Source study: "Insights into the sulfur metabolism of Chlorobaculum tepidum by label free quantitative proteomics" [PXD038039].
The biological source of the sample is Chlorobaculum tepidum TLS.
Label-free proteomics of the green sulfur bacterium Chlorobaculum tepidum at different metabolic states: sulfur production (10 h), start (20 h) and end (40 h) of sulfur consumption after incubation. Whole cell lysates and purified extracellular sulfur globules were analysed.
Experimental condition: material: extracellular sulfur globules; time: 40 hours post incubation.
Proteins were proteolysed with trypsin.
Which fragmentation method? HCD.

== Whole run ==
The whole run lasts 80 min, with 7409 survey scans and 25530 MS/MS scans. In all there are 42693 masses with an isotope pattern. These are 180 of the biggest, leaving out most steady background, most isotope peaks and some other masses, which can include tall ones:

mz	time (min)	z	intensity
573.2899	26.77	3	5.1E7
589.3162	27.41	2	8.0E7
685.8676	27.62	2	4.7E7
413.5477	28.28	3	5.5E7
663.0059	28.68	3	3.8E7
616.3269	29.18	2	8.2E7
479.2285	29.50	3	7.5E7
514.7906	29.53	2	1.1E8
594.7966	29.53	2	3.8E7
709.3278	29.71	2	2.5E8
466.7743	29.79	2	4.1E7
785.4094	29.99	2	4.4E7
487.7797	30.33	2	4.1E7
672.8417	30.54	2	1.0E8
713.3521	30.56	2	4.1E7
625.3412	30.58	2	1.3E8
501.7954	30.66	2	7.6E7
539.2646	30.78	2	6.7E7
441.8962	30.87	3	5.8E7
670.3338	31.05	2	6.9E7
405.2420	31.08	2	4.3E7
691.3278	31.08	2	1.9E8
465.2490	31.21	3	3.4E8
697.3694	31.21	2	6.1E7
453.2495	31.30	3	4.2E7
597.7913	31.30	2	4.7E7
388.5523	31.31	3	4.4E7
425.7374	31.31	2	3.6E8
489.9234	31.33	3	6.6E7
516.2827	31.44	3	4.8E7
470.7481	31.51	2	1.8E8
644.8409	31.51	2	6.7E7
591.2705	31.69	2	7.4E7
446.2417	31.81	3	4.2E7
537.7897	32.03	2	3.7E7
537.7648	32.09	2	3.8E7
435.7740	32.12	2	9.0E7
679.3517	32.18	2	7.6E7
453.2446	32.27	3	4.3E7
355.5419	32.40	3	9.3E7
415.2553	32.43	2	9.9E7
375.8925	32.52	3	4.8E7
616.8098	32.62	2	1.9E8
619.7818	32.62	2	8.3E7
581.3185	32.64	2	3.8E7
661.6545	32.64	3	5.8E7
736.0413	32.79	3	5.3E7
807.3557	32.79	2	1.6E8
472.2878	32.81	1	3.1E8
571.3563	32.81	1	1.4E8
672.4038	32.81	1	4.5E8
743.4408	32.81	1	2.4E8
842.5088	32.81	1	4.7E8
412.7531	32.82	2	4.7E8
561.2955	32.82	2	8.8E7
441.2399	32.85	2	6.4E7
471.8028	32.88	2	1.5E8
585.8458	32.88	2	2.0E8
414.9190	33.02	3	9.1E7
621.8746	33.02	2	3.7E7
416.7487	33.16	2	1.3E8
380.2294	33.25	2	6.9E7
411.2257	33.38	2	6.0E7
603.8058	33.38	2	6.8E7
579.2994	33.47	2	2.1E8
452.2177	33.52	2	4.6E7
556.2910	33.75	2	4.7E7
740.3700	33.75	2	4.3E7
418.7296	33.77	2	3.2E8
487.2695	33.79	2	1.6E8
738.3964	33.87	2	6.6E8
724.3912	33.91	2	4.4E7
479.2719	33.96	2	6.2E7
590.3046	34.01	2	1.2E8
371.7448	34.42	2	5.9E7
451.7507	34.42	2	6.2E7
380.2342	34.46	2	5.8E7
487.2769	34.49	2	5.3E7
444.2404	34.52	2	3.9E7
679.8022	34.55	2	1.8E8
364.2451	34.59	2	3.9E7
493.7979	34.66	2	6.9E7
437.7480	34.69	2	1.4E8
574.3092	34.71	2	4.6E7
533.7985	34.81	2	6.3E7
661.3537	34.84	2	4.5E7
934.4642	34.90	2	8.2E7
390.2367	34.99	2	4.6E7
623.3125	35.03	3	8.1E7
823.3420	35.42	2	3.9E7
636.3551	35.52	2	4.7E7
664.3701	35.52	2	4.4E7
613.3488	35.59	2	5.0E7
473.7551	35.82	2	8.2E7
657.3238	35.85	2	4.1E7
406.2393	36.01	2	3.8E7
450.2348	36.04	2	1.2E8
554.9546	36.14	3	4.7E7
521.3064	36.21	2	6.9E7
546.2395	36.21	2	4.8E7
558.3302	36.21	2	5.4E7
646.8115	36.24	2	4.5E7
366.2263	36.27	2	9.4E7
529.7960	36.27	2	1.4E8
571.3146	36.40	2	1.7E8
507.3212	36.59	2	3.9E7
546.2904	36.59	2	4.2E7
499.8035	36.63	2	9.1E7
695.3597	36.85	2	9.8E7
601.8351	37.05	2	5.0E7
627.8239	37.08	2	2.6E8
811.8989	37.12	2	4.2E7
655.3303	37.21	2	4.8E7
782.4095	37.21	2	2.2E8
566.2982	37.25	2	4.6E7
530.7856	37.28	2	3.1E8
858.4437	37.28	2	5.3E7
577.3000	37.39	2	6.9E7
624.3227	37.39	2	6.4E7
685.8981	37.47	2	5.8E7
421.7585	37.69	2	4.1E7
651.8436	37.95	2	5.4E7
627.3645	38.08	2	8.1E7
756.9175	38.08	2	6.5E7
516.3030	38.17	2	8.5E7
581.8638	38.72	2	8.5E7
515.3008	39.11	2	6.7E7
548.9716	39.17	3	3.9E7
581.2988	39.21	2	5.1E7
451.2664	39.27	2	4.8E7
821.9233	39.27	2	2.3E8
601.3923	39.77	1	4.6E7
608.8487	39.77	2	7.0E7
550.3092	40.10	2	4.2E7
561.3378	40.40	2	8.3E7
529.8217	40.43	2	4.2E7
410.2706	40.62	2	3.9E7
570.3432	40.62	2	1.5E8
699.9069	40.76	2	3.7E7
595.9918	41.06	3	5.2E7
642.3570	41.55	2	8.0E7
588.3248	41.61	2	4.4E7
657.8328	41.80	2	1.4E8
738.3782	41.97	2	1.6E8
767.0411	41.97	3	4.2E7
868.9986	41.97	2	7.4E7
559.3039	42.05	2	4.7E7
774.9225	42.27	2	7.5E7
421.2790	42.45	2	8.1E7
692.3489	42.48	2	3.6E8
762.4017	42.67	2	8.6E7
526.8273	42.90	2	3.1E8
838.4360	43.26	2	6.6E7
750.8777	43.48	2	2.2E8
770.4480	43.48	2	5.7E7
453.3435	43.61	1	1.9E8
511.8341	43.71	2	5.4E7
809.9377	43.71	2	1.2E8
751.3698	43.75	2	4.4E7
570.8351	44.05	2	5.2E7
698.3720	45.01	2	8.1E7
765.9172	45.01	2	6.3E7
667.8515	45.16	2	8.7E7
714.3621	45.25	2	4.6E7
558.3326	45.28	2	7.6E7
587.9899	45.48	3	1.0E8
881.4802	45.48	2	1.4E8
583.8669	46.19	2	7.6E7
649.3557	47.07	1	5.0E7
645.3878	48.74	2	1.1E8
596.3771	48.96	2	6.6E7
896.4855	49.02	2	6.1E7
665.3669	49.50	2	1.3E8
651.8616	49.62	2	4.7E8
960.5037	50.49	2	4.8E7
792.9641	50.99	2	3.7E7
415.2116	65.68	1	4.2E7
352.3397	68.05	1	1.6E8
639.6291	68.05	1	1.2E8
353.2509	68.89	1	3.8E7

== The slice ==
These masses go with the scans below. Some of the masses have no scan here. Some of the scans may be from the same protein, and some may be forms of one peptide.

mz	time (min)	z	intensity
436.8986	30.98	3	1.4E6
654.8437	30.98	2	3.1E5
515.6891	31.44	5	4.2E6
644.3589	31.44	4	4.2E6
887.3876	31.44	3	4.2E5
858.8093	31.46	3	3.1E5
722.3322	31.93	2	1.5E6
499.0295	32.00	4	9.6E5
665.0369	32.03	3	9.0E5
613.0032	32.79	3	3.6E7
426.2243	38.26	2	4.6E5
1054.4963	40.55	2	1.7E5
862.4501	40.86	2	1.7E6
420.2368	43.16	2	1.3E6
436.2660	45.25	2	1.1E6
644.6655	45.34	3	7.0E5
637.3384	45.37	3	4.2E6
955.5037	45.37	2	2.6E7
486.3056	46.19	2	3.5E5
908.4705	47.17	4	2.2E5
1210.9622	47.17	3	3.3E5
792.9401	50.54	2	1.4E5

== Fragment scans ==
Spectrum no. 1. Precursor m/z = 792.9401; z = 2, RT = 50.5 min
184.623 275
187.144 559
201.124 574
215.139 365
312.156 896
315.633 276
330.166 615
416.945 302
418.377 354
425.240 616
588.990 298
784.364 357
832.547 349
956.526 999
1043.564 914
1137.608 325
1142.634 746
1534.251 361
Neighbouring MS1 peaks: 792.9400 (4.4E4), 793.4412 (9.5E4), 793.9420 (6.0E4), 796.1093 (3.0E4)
First choice: DITIVSPEIIDELK
ID confidence: 90%
Peak assignments: IT-CO internal = 187.144, a2 = 201.124, IT internal = 215.139, b3-H2O = 312.156, b3 = 330.166, b4-H2O = 425.240, y8 = 956.526, y9 = 1043.564, y10 = 1142.634

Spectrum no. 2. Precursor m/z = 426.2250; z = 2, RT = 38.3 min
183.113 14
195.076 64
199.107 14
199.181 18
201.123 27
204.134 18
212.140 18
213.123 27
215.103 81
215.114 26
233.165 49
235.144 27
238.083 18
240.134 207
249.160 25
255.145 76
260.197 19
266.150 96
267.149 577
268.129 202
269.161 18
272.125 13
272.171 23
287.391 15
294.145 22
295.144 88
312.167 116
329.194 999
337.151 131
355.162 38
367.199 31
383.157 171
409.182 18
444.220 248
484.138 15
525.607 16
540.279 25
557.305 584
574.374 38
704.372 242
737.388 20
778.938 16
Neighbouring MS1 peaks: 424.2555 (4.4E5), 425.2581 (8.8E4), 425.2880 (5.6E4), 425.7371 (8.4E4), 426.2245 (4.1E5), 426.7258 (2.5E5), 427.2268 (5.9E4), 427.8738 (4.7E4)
First choice: FFIDGPR
ID confidence: 99%
Peak assignments: y2-NH3 = 255.145, a2 = 267.149, y2 = 272.171, b2 = 295.144, y3-NH3 = 312.167, y3 = 329.194, y4 = 444.220, y5-NH3 = 540.279, y5 = 557.305, y6 = 704.372

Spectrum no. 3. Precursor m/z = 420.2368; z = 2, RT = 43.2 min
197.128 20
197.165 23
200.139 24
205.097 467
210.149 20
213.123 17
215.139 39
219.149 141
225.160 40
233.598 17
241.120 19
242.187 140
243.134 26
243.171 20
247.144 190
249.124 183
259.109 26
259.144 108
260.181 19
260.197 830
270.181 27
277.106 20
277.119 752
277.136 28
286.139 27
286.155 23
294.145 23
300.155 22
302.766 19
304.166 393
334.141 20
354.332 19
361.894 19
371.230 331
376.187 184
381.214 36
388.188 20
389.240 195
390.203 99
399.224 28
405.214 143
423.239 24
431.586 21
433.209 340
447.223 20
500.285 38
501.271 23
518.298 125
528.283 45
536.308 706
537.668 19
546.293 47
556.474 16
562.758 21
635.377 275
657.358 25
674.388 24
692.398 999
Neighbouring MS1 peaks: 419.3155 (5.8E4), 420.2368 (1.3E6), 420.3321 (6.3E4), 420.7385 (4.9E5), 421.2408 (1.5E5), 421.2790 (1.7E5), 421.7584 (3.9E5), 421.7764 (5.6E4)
First choice: FGVFELK
ID confidence: 99%
Peak assignments: b2 = 205.097, EL-CO internal = 215.139, VF-CO internal = 219.149, y2-H2O = 242.187, EL internal = 243.134, y2-NH3 = 243.171, VF internal = 247.144, FE-CO internal = 249.124, FE-H2O internal = 259.109, y2 = 260.197, FE internal = 277.119, b3-H2O = 286.155, b3 = 304.166, y3-H2O = 371.230, VFE internal = 376.187, y3 = 389.240, FEL internal = 390.203, GVFE internal = 433.209, y4-H2O = 518.298, y4 = 536.308, y5 = 635.377, y6-H2O = 674.388, y6 = 692.398

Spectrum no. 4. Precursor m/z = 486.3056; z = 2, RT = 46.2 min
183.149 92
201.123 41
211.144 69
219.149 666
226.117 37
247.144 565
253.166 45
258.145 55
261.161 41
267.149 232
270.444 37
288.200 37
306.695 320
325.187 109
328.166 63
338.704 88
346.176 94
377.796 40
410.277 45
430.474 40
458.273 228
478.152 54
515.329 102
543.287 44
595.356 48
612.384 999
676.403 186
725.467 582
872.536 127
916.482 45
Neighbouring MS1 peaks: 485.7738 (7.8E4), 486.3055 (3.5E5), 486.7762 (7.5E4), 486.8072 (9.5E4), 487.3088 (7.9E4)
First choice: VFLPLNIR
ID confidence: 99%
Peak assignments: LP-CO internal = 183.149, LP internal = 211.144, a2 = 219.149, b2 = 247.144, FL internal = 261.161, y2 = 288.200, y5 2+ = 306.695, PLN internal = 325.187, y4 = 515.329, y5-NH3 = 595.356, y5 = 612.384, y6 = 725.467, y7 = 872.536

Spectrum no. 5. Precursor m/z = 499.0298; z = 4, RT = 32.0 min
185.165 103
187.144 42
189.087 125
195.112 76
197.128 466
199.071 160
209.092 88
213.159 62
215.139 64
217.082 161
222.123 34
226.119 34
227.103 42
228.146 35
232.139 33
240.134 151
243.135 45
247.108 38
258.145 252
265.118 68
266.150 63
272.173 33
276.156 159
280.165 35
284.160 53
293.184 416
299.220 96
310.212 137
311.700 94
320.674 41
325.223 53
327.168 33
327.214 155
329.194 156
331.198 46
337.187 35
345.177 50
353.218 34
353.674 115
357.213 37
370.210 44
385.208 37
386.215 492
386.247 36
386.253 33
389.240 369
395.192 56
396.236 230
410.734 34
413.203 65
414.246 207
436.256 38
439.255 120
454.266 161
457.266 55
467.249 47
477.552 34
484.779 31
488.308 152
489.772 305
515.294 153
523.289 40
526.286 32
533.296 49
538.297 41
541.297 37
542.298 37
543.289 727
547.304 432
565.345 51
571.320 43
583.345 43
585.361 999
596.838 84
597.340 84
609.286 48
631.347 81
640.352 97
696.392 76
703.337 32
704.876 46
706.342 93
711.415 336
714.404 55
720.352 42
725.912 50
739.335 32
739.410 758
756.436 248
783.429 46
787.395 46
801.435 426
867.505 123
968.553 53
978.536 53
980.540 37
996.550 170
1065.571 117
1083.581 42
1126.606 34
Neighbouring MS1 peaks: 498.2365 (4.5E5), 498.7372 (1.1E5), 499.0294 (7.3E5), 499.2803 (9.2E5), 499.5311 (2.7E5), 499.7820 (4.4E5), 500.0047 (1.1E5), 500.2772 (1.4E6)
First choice: RAVSEPVKEPVSEPVIEK
ID confidence: 99%
Peak assignments: VI-CO internal = 185.165, SE-CO internal = 189.087, PV internal = 197.128, SE-H2O internal = 199.071, EP-H2O internal = 209.092, VI internal = 213.159, IE-CO internal = 215.139, SE internal = 217.082, EP internal = 227.103, b2 = 228.146, IE internal = 243.135, y2-H2O = 258.145, PVS-H2O internal = 266.150, y2 = 276.156, PVS internal = 284.160, y5 2+ = 293.184, a3 = 299.220, PVI internal = 310.212, b6 2+ = 320.674, PVK internal = 325.223, b3 = 327.214, VKE internal = 357.213, b7 2+ = 370.210, a4 = 386.253, y3 = 389.240, b4-H2O = 396.236, VSEP internal = 413.203, b4 = 414.246, EPVI internal = 439.255, EPVK internal = 454.266, y4 = 488.308, b9-H2O 2+ = 489.772, a5 = 515.294, b10-H2O 2+ = 538.297, b5 = 543.289, b10 2+ = 547.304, y5 = 585.361, b11 2+ = 596.838, b11 2+ isotope = 597.340, b12-H2O 2+ = 631.347, y6-H2O = 696.392, b13 2+ = 704.876, a7 = 711.415, y6 = 714.404, y13 2+ = 725.912, b7 = 739.410, y7-H2O = 783.429, y7 = 801.435, b8 = 867.505, a9 = 968.553, b9-H2O = 978.536, b9 = 996.550, y10 = 1126.606

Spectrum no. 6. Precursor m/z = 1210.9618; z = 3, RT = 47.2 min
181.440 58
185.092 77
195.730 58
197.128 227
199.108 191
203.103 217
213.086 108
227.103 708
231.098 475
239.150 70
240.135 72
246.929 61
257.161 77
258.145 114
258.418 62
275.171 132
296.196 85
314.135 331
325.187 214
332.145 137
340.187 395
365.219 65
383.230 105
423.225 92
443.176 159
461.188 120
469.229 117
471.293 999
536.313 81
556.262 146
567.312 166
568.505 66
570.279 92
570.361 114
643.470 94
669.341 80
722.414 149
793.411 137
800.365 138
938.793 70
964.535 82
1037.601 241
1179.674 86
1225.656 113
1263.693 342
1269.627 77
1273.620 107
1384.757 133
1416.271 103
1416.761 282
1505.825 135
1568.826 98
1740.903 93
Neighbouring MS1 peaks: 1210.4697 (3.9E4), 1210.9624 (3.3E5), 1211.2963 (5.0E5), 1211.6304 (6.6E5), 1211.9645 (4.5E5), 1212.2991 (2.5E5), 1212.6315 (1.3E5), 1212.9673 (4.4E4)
First choice: TETEPELPVVSPELEIKSM(+15.99)LEPEPQLEVPVQK
ID confidence: 90%
Peak assignments: SP internal = 185.092, PV internal = 197.128, EP-CO internal = 199.108, a2 = 203.103, b2-H2O = 213.086, EP internal = 227.103, b2 = 231.098, y2-H2O = 257.161, y2-NH3 = 258.145, y2 = 275.171, PVV internal = 296.196, b3-H2O = 314.135, PVQ internal = 325.187, b3 = 332.145, PEL internal = 340.187, PVVS internal = 383.230, b4-H2O = 443.176, b4 = 461.188, EPEL internal = 469.229, y4 = 471.293, PQLEV internal = 567.312, y5 = 570.361, b7 = 800.365, y9 = 1037.601, y11 = 1263.693, y25 2+ = 1416.271, y25 2+ isotope = 1416.761, y13 = 1505.825

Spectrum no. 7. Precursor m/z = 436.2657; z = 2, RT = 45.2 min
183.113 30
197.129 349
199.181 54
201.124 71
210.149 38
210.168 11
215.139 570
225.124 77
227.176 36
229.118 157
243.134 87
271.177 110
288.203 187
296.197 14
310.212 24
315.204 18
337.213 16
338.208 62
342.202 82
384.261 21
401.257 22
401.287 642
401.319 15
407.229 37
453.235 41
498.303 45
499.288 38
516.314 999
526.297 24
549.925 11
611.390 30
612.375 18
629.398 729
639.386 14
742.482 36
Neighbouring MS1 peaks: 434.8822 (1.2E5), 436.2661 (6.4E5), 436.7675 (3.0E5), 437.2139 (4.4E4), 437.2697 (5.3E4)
First choice: ELLDLIR
ID confidence: 50%
Competing matches: EILDLIR, 50%
Peak assignments (first sequence): LL-CO internal = 199.181, LD-CO internal = 201.124, a2 = 215.139, b2-H2O = 225.124, LL internal = 227.176, LD internal = 229.118, b2 = 243.134, y2-NH3 = 271.177, y2 = 288.203, y5 2+ = 315.204, b3-H2O = 338.208, LLD internal = 342.202, y3-NH3 = 384.261, y3 = 401.287, b4-H2O = 453.235, y4-H2O = 498.303, y4-NH3 = 499.288, y4 = 516.314, y5-H2O = 611.390, y5-NH3 = 612.375, y5 = 629.398, y6 = 742.482

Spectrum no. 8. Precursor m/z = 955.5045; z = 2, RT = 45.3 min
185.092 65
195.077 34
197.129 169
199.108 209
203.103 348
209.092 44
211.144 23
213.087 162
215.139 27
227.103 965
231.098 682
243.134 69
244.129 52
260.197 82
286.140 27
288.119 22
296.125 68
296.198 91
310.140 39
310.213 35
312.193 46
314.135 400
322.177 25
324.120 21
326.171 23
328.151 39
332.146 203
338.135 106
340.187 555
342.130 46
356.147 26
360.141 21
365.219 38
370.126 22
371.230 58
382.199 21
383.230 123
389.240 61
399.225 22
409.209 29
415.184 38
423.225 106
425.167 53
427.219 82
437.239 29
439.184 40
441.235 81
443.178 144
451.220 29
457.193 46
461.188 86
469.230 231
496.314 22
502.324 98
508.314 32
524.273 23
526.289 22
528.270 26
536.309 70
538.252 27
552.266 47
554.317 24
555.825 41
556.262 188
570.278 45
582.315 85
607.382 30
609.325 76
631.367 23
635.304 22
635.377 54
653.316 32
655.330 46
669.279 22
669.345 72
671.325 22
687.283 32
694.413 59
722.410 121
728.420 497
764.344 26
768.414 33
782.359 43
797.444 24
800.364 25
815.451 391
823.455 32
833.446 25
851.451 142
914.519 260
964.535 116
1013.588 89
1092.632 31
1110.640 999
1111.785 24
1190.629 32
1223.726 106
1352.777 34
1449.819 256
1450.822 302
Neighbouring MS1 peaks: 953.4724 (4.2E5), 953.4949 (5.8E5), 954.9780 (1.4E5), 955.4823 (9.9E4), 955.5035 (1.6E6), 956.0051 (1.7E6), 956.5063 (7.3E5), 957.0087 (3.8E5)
Compared with scan 6, this peptide measures about 1720.87 Da lighter. The peaks in common include scan 6's b2, b3, b4 and b7. Moved by the same mass, divided by the ion's charge: scan 6's y25 2+ to 555.825 (y10 2+ here).
First choice: TETEPELPVVSPELEIK
ID confidence: 99%
Peak assignments: SP internal = 185.092, PV internal = 197.129, EP-CO internal = 199.108, a2 = 203.103, EP-H2O internal = 209.092, LP internal = 211.144, b2-H2O = 213.087, EL-CO internal = 215.139, EP internal = 227.103, b2 = 231.098, EL internal = 243.134, y2 = 260.197, PVV internal = 296.198, TEP-H2O internal = 310.140, LPV internal = 310.213, b3-H2O = 314.135, PEL-H2O internal = 322.177, TEP internal = 328.151, b3 = 332.146, EPE-H2O internal = 338.135, PEL internal = 340.187, ETE-H2O internal = 342.130, EPE internal = 356.147, ETE internal = 360.141, y3-H2O = 371.230, PVVS internal = 383.230, y3 = 389.240, SPEL internal = 427.219, PELP internal = 437.239, b4-H2O = 443.178, ETEP internal = 457.193, b4 = 461.188, EPEL internal = 469.230, y4 = 502.324, PELPV internal = 536.309, y10 2+ = 555.825, PELEI internal = 582.315, PVVSPE internal = 609.325, y5 = 631.367, PELPVV internal = 635.377, b6-H2O = 669.279, b6 = 687.283, y6 = 728.420, b7-H2O = 782.359, y7-H2O = 797.444, b7 = 800.364, y7 = 815.451, y8 = 914.519, y9 = 1013.588, y10-H2O = 1092.632, y10 = 1110.640, y11 = 1223.726, y12 = 1352.777, y13 = 1449.819, y13 isotope = 1450.822

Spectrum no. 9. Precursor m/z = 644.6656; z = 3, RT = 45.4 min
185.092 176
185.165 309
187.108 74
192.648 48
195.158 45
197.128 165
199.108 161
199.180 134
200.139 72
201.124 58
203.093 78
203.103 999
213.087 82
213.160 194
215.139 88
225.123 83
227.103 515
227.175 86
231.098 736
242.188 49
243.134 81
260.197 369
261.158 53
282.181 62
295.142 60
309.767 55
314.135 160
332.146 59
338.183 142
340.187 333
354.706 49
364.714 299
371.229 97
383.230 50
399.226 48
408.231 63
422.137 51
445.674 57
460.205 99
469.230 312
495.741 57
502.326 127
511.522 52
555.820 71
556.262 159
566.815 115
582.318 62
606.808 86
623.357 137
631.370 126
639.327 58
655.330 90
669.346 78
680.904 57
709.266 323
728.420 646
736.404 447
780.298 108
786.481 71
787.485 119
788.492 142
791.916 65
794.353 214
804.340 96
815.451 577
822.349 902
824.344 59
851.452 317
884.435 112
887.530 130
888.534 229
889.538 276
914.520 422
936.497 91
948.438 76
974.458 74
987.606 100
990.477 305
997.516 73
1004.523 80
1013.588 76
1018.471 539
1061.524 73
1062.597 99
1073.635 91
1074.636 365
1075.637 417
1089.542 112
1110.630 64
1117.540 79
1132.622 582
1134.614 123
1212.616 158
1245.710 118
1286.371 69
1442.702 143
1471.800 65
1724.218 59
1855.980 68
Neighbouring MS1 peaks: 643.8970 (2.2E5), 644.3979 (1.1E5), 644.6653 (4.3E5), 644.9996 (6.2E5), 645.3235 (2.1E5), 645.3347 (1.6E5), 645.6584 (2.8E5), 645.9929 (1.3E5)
Relative to scan 8, this peptide measures about 21.98 Da heavier. Recurring here: scan 8's y2, y4, y5, y6, y7, y8, y9 and y10 2+. Moved by the same mass: that scan's b6 to 709.266, b7 to 822.349, y13 to 1471.800.
First choice: TETEPELPVVSPELEIK and a sodium ion in place of a proton (+21.982 Da), position not fixed by the fragments
ID confidence: 90%
Peak assignments: SP internal = 185.092, VS internal = 187.108, PV internal = 197.128, EP-CO internal = 199.108, a2 = 203.103, b2-H2O = 213.087, EL-CO internal = 215.139, EL-H2O internal = 225.123, EP internal = 227.103, b2 = 231.098, y2-H2O = 242.188, EL internal = 243.134, y2 = 260.197, b3-H2O = 314.135, b3 = 332.146, PEL internal = 340.187, y6 2+ = 364.714, y3-H2O = 371.229, PVVS internal = 383.230, y7-H2O 2+ = 399.226, y7 2+ = 408.231, PELE internal = 469.230, y4 = 502.326, y10 2+ = 555.820, PELEI internal = 582.318, y5 = 631.370, b6 = 709.266, y6 = 728.420, y13 2+ = 736.404, y14-H2O 2+ = 791.916, a7 = 794.353, b7-H2O = 804.340, y7 = 815.451, b7 = 822.349, y15 2+ = 851.452, y8 = 914.520, a9 = 990.477, y9 = 1013.588, b9 = 1018.471, a10 = 1089.542, b10 = 1117.540, y13 = 1471.800

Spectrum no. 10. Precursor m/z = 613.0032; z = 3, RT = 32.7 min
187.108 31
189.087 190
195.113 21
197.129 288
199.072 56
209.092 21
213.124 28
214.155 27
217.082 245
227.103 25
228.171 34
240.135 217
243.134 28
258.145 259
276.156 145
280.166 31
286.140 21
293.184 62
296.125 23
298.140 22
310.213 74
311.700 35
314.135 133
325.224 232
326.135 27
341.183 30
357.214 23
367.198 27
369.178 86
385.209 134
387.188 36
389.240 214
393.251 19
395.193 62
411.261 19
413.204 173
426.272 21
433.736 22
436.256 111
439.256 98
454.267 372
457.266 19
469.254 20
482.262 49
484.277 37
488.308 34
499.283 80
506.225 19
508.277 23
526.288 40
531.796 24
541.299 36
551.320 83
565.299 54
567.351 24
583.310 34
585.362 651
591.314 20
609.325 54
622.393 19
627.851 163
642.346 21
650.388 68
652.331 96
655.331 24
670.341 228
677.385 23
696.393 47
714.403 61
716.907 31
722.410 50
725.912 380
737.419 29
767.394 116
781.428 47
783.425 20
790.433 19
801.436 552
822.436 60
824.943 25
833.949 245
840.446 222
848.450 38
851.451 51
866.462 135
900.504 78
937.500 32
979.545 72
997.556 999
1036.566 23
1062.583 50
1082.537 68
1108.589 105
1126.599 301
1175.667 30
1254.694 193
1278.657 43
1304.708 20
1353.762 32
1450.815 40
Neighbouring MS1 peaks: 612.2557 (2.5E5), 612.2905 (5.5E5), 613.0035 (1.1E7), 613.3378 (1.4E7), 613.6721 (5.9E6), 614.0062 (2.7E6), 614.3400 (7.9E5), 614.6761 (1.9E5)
Relative to scan 5, the neutral mass is about 156.10 Da lighter. Shared peaks include that scan's y3, y4, y5, y5 2+, y6, y7, y10 and y13 2+. Shifted by that mass, divided by the ion's charge: scan 5's b4 to 258.145 (b3 here), b5 to 387.188 (b4 here), b7 to 583.310 (b6 here), b9 to 840.446 (b8 here), b10 2+ to 469.254 (b9 2+ here).
First choice: AVSEPVKEPVSEPVIEK
ID confidence: 99%
Peak assignments: VS internal = 187.108, SE-CO internal = 189.087, PV internal = 197.129, SE-H2O internal = 199.072, EP-H2O internal = 209.092, SE internal = 217.082, EP internal = 227.103, VK internal = 228.171, b3-H2O = 240.135, IE internal = 243.134, b3 = 258.145, y2 = 276.156, y5 2+ = 293.184, SEP-H2O internal = 296.125, PVI internal = 310.213, SEP internal = 314.135, PVK internal = 325.224, VKE internal = 357.214, b4-H2O = 369.178, b4 = 387.188, y3 = 389.240, VSEP internal = 413.204, EPVI internal = 439.256, EPVK internal = 454.267, b9 2+ = 469.254, y4 = 488.308, y9 2+ = 499.283, PVKEP internal = 551.320, b6-H2O = 565.299, y5-H2O = 567.351, b6 = 583.310, y5 = 585.362, PVSEPV internal = 609.325, y11 2+ = 627.851, PVKEPV internal = 650.388, y12 2+ = 677.385, y6-H2O = 696.393, y6 = 714.403, y13-H2O 2+ = 716.907, y13 2+ = 725.912, b15 2+ = 781.428, y7-H2O = 783.425, y14 2+ = 790.433, y7 = 801.436, b8-H2O = 822.436, y15-H2O 2+ = 824.943, y15 2+ = 833.949, b8 = 840.446, y8 = 900.504, b9 = 937.500, y9-H2O = 979.545, y9 = 997.556, b10 = 1036.566, y10-H2O = 1108.589, y10 = 1126.599, y11 = 1254.694, y12 = 1353.762, y13 = 1450.815

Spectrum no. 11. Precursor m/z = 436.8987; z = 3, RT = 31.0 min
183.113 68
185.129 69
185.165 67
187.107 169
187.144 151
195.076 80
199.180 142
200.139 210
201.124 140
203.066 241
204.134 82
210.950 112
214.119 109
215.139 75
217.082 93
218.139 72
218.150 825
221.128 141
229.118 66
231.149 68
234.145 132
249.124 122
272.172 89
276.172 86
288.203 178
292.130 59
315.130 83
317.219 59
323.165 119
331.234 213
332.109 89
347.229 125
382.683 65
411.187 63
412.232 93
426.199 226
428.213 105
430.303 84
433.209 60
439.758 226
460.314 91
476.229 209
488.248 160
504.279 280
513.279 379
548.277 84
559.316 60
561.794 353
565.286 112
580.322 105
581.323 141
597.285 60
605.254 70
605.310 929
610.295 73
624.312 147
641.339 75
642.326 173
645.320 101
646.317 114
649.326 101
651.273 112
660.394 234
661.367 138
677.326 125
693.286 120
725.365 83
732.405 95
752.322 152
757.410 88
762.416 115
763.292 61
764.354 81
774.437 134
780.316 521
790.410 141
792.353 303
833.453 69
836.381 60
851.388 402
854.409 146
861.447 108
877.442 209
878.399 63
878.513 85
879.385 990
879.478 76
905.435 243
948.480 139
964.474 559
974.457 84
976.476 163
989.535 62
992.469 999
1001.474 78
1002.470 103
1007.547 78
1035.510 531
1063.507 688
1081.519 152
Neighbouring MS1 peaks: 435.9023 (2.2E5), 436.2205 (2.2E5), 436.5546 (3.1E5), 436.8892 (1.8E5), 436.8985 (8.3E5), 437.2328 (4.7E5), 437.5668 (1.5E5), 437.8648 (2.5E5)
First choice: VSDEYREVLAK
ID confidence: 99%
Peak assignments: b2 = 187.107, y2-H2O = 200.139, y2-NH3 = 201.124, y2 = 218.150, y3 = 331.234, SDE internal = 332.109, y4 = 430.303, y7 2+ = 439.758, y8 2+ = 504.279, y9 2+ = 561.794, y10 2+ = 605.310, a7 = 851.388, y7 = 878.513, b7 = 879.385, y8-H2O = 989.535, y8 = 1007.547

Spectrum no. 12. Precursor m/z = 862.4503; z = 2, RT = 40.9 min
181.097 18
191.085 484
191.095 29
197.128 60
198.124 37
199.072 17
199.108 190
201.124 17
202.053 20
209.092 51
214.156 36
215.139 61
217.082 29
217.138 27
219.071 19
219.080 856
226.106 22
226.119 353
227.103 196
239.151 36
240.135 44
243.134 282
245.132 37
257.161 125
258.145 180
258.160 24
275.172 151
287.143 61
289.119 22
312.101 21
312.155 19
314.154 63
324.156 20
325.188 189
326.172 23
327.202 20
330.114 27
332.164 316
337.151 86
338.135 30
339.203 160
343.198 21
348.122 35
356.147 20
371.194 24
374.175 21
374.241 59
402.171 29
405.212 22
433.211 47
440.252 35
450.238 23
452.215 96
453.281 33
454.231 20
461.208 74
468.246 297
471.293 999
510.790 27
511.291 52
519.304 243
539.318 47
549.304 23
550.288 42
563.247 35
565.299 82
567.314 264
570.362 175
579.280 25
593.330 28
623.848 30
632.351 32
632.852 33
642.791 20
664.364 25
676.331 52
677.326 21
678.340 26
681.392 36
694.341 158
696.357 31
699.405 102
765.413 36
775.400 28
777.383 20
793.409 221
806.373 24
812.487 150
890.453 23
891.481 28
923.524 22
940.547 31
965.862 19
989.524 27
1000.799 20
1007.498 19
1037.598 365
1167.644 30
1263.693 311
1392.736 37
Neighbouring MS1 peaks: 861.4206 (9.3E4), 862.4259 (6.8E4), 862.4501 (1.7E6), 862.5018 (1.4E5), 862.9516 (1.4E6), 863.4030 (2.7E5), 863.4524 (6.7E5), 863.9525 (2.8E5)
Against scan 6, this peptide measures about 1906.98 Da lighter. Shared peaks include scan 6's y2, y4, y5, y9 and y11.
First choice: SMLEPEPQLEVPVQK
ID confidence: 99%
Peak assignments: a2 = 191.085, VP internal = 197.128, PQ-CO internal = 198.124, EP-CO internal = 199.108, EP-H2O internal = 209.092, LE-CO internal = 215.139, ML-CO internal = 217.138, b2 = 219.080, PQ internal = 226.119, EP internal = 227.103, LE internal = 243.134, ML internal = 245.132, y2-H2O = 257.161, y2-NH3 = 258.145, y2 = 275.172, b3-H2O = 314.154, PEP internal = 324.156, PVQ internal = 325.188, EVP internal = 326.172, b3 = 332.164, EPE-H2O internal = 338.135, PQL internal = 339.203, EPE internal = 356.147, QLE internal = 371.194, MLE internal = 374.175, y3 = 374.241, a4 = 433.211, PEPQ internal = 452.215, y4-H2O = 453.281, b4 = 461.208, EPQL internal = 468.246, y4 = 471.293, y9-NH3 2+ = 510.790, y9 2+ = 519.304, PEPQL internal = 565.299, PQLEV internal = 567.314, y5 = 570.362, y11 2+ = 632.351, y11 2+ isotope = 632.852, PQLEVP internal = 664.364, y6-H2O = 681.392, PEPQLE internal = 694.341, y6 = 699.405, y7 = 812.487, y8-NH3 = 923.524, y8 = 940.547, y9 = 1037.598, y11 = 1263.693, y12 = 1392.736

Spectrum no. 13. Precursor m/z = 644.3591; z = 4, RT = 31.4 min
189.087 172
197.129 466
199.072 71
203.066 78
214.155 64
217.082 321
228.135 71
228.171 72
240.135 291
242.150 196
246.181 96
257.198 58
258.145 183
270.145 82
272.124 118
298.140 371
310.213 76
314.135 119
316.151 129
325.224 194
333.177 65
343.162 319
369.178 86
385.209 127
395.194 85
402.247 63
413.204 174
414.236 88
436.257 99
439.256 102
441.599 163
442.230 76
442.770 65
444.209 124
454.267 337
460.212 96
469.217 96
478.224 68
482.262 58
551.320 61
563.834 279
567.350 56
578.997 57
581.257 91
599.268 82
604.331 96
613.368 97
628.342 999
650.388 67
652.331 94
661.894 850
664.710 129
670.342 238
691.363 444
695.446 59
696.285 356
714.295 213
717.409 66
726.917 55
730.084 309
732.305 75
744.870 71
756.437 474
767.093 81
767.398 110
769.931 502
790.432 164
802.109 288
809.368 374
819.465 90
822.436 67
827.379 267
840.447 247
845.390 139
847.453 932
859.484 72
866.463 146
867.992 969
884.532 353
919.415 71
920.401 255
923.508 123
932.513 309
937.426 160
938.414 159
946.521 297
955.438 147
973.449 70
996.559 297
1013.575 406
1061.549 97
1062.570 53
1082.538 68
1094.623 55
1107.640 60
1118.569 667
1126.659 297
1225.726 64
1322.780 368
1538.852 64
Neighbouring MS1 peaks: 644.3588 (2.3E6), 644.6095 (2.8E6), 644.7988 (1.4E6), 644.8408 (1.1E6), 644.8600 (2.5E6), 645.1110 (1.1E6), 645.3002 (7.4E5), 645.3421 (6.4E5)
Against scan 10, the neutral mass is about 737.42 Da heavier. Recurring here: scan 10's b3 and b8. Moved by the same mass, divided by the ion's charge: scan 10's y2 to 1013.575 (y8 here), y3 to 1126.659 (y9 here), y4 to 1225.726 (y10 here), y5 to 1322.780 (y11 here), y5 2+ to 661.894 (y11 2+ here).
First choice: AVSEPVKEPVSEPVIEKKPEQVR
ID confidence: 99%
Peak assignments: SE-CO internal = 189.087, PV internal = 197.129, SE-H2O internal = 199.072, SE internal = 217.082, VK internal = 228.171, b3-H2O = 240.135, KK internal = 257.198, b3 = 258.145, VSE-H2O internal = 298.140, PVI internal = 310.213, SEP internal = 314.135, VSE internal = 316.151, PVK internal = 325.224, b4-H2O = 369.178, y3 = 402.247, VSEP internal = 413.204, EPVI internal = 439.256, y11 3+ = 441.599, y7 2+ = 442.770, EPVK internal = 454.267, PVKEP internal = 551.320, y9 2+ = 563.834, PVIEK internal = 567.350, y15 3+ = 578.997, y10 2+ = 613.368, y5 = 628.342, PVKEPV internal = 650.388, y11 2+ = 661.894, y17 3+ = 664.710, PVIEKK internal = 695.446, y12-H2O 2+ = 717.409, y19 3+ = 730.084, y6 = 756.437, y13 2+ = 769.931, y21 3+ = 802.109, y14 2+ = 819.465, b8-H2O = 822.436, b8 = 840.447, y15-NH3 2+ = 859.484, y15 2+ = 867.992, y7 = 884.532, y16-H2O 2+ = 923.508, y16 2+ = 932.513, y17 2+ = 996.559, y8 = 1013.575, y19 2+ = 1094.623, y9 = 1126.659, y10 = 1225.726, y11 = 1322.780, y13 = 1538.852
Probably co-isolated: AVGDVGVSASEAVK/2 at m/z 644.84, with b3 = 228.135, y2 = 246.181, b4 = 343.162, b5 = 442.230, y6 = 604.331, y7 = 691.363, y8 = 790.432, y9 = 847.453, y10 = 946.521, y11 = 1061.549, y12 = 1118.569

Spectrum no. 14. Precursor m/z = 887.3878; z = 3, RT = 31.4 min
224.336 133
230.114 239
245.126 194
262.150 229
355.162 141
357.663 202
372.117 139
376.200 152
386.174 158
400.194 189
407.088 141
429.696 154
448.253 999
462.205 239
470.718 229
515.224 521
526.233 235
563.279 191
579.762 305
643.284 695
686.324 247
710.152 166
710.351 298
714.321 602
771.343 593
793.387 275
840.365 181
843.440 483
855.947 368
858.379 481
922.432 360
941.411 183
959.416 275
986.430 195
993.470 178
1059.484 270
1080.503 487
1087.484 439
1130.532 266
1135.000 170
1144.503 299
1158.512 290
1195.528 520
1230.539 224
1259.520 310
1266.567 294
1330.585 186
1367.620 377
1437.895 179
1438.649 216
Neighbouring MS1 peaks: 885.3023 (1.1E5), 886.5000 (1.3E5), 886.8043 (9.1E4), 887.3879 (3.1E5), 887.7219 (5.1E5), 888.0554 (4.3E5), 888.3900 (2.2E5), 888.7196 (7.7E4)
First choice: RQDDGAAGSTQAATADSAEM(+15.99)FDSVSR
ID confidence: 99%
Peak assignments: TQ internal = 230.114, y2-NH3 = 245.126, y2 = 262.150, b7 2+ = 357.663, b8 2+ = 386.174, b3 = 400.194, b9 2+ = 429.696, y4 = 448.253, b4 = 515.224, y5 = 563.279, b12 2+ = 579.762, b6 = 643.284, a7 = 686.324, y6 = 710.351, b7 = 714.321, b8 = 771.343, y7-CH4SO = 793.387, b9-H2O = 840.365, b9 = 858.379, y8-CH4SO = 922.432, b10-H2O = 941.411, b10 = 959.416, y8 = 986.430, y9-CH4SO = 993.470, a11 = 1059.484, y10-CH4SO = 1080.503, b11 = 1087.484, y10 = 1144.503, b12 = 1158.512, y11-CH4SO = 1195.528, y11 = 1259.520, y12-CH4SO = 1266.567, b14 = 1330.585, y13-CH4SO = 1367.620, y14-CH4SO = 1438.649

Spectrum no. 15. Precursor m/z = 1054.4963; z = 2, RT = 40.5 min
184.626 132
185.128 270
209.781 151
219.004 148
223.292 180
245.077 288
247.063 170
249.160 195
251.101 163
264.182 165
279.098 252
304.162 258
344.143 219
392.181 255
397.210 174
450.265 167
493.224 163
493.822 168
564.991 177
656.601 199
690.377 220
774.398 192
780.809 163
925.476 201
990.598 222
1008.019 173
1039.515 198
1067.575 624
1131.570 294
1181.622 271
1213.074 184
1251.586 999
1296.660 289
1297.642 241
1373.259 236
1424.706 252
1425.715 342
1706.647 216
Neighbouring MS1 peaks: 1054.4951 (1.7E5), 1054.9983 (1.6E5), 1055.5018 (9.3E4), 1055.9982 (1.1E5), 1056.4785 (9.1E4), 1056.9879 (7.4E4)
First choice: IYDEVQDNPM(+15.99)LELVEER
ID confidence: 90%
Peak assignments: a2 = 249.160, y2 = 304.162, b3 = 392.181, y6 = 774.398, y9-CH4SO = 1067.575, y9 = 1131.570, y10-CH4SO = 1181.622, y12-CH4SO = 1424.706, y12-CH4SO isotope = 1425.715

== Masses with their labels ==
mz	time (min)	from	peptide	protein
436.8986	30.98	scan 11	VSDEYREVLAK	rpoN
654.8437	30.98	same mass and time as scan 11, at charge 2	VSDEYREVLAK	rpoN
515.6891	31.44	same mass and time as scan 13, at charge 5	AVSEPVKEPVSEPVIEKKPEQVR	Uncharacterized protein (Q8KB51)
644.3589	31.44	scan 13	AVSEPVKEPVSEPVIEKKPEQVR	Uncharacterized protein (Q8KB51)
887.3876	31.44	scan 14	RQDDGAAGSTQAATADSAEM(+15.99)FDSVSR	rpoN
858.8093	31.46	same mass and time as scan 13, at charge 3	AVSEPVKEPVSEPVIEKKPEQVR	Uncharacterized protein (Q8KB51)
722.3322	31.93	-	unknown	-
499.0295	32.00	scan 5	RAVSEPVKEPVSEPVIEK	Uncharacterized protein (Q8KB51)
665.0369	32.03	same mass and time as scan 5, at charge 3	RAVSEPVKEPVSEPVIEK	Uncharacterized protein (Q8KB51)
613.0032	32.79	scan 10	AVSEPVKEPVSEPVIEK	Uncharacterized protein (Q8KB51)
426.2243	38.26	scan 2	FFIDGPR	rpoN
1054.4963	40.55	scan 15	IYDEVQDNPM(+15.99)LELVEER	rpoN
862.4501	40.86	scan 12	SMLEPEPQLEVPVQK	Uncharacterized protein (Q8KB51)
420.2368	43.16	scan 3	FGVFELK	rpoN
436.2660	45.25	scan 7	ELLDLIR (I or L uncertain)	pdxJ
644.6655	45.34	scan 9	TETEPELPVVSPELEIK + a sodium ion in place of a proton (+21.982 Da) (site open)	Uncharacterized protein (Q8KB51)
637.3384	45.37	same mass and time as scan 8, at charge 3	TETEPELPVVSPELEIK	Uncharacterized protein (Q8KB51)
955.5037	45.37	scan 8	TETEPELPVVSPELEIK	Uncharacterized protein (Q8KB51)
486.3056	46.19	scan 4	VFLPLNIR	precorrin-2 dehydrogenase (Q8KAC4)
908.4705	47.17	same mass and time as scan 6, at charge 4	TETEPELPVVSPELEIKSM(+15.99)LEPEPQLEVPVQK	Uncharacterized protein (Q8KB51)
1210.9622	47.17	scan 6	TETEPELPVVSPELEIKSM(+15.99)LEPEPQLEVPVQK	Uncharacterized protein (Q8KB51)
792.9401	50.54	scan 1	DITIVSPEIIDELK	precorrin-2 dehydrogenase (Q8KAC4)

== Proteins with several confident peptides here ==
- Scans 1 and 4: 2 peptides of precorrin-2 dehydrogenase (CT2239, Q8KAC4). These scans cover residues 7-14 and 42-55 of its 157 residues.
- Scans 2, 3, 11, 14 and 15: 5 peptides of RNA polymerase sigma-54 factor (rpoN, Q8KD61). These scans cover residues 36-78, 305-315, 361-367 and 401-407 of its 484 residues.
- Scans 5, 6, 8, 9, 10, 12 and 13: 6 peptides of Uncharacterized protein (CT1940, Q8KB51). These scans cover residues 563-594 and 643-666 of its 680 residues.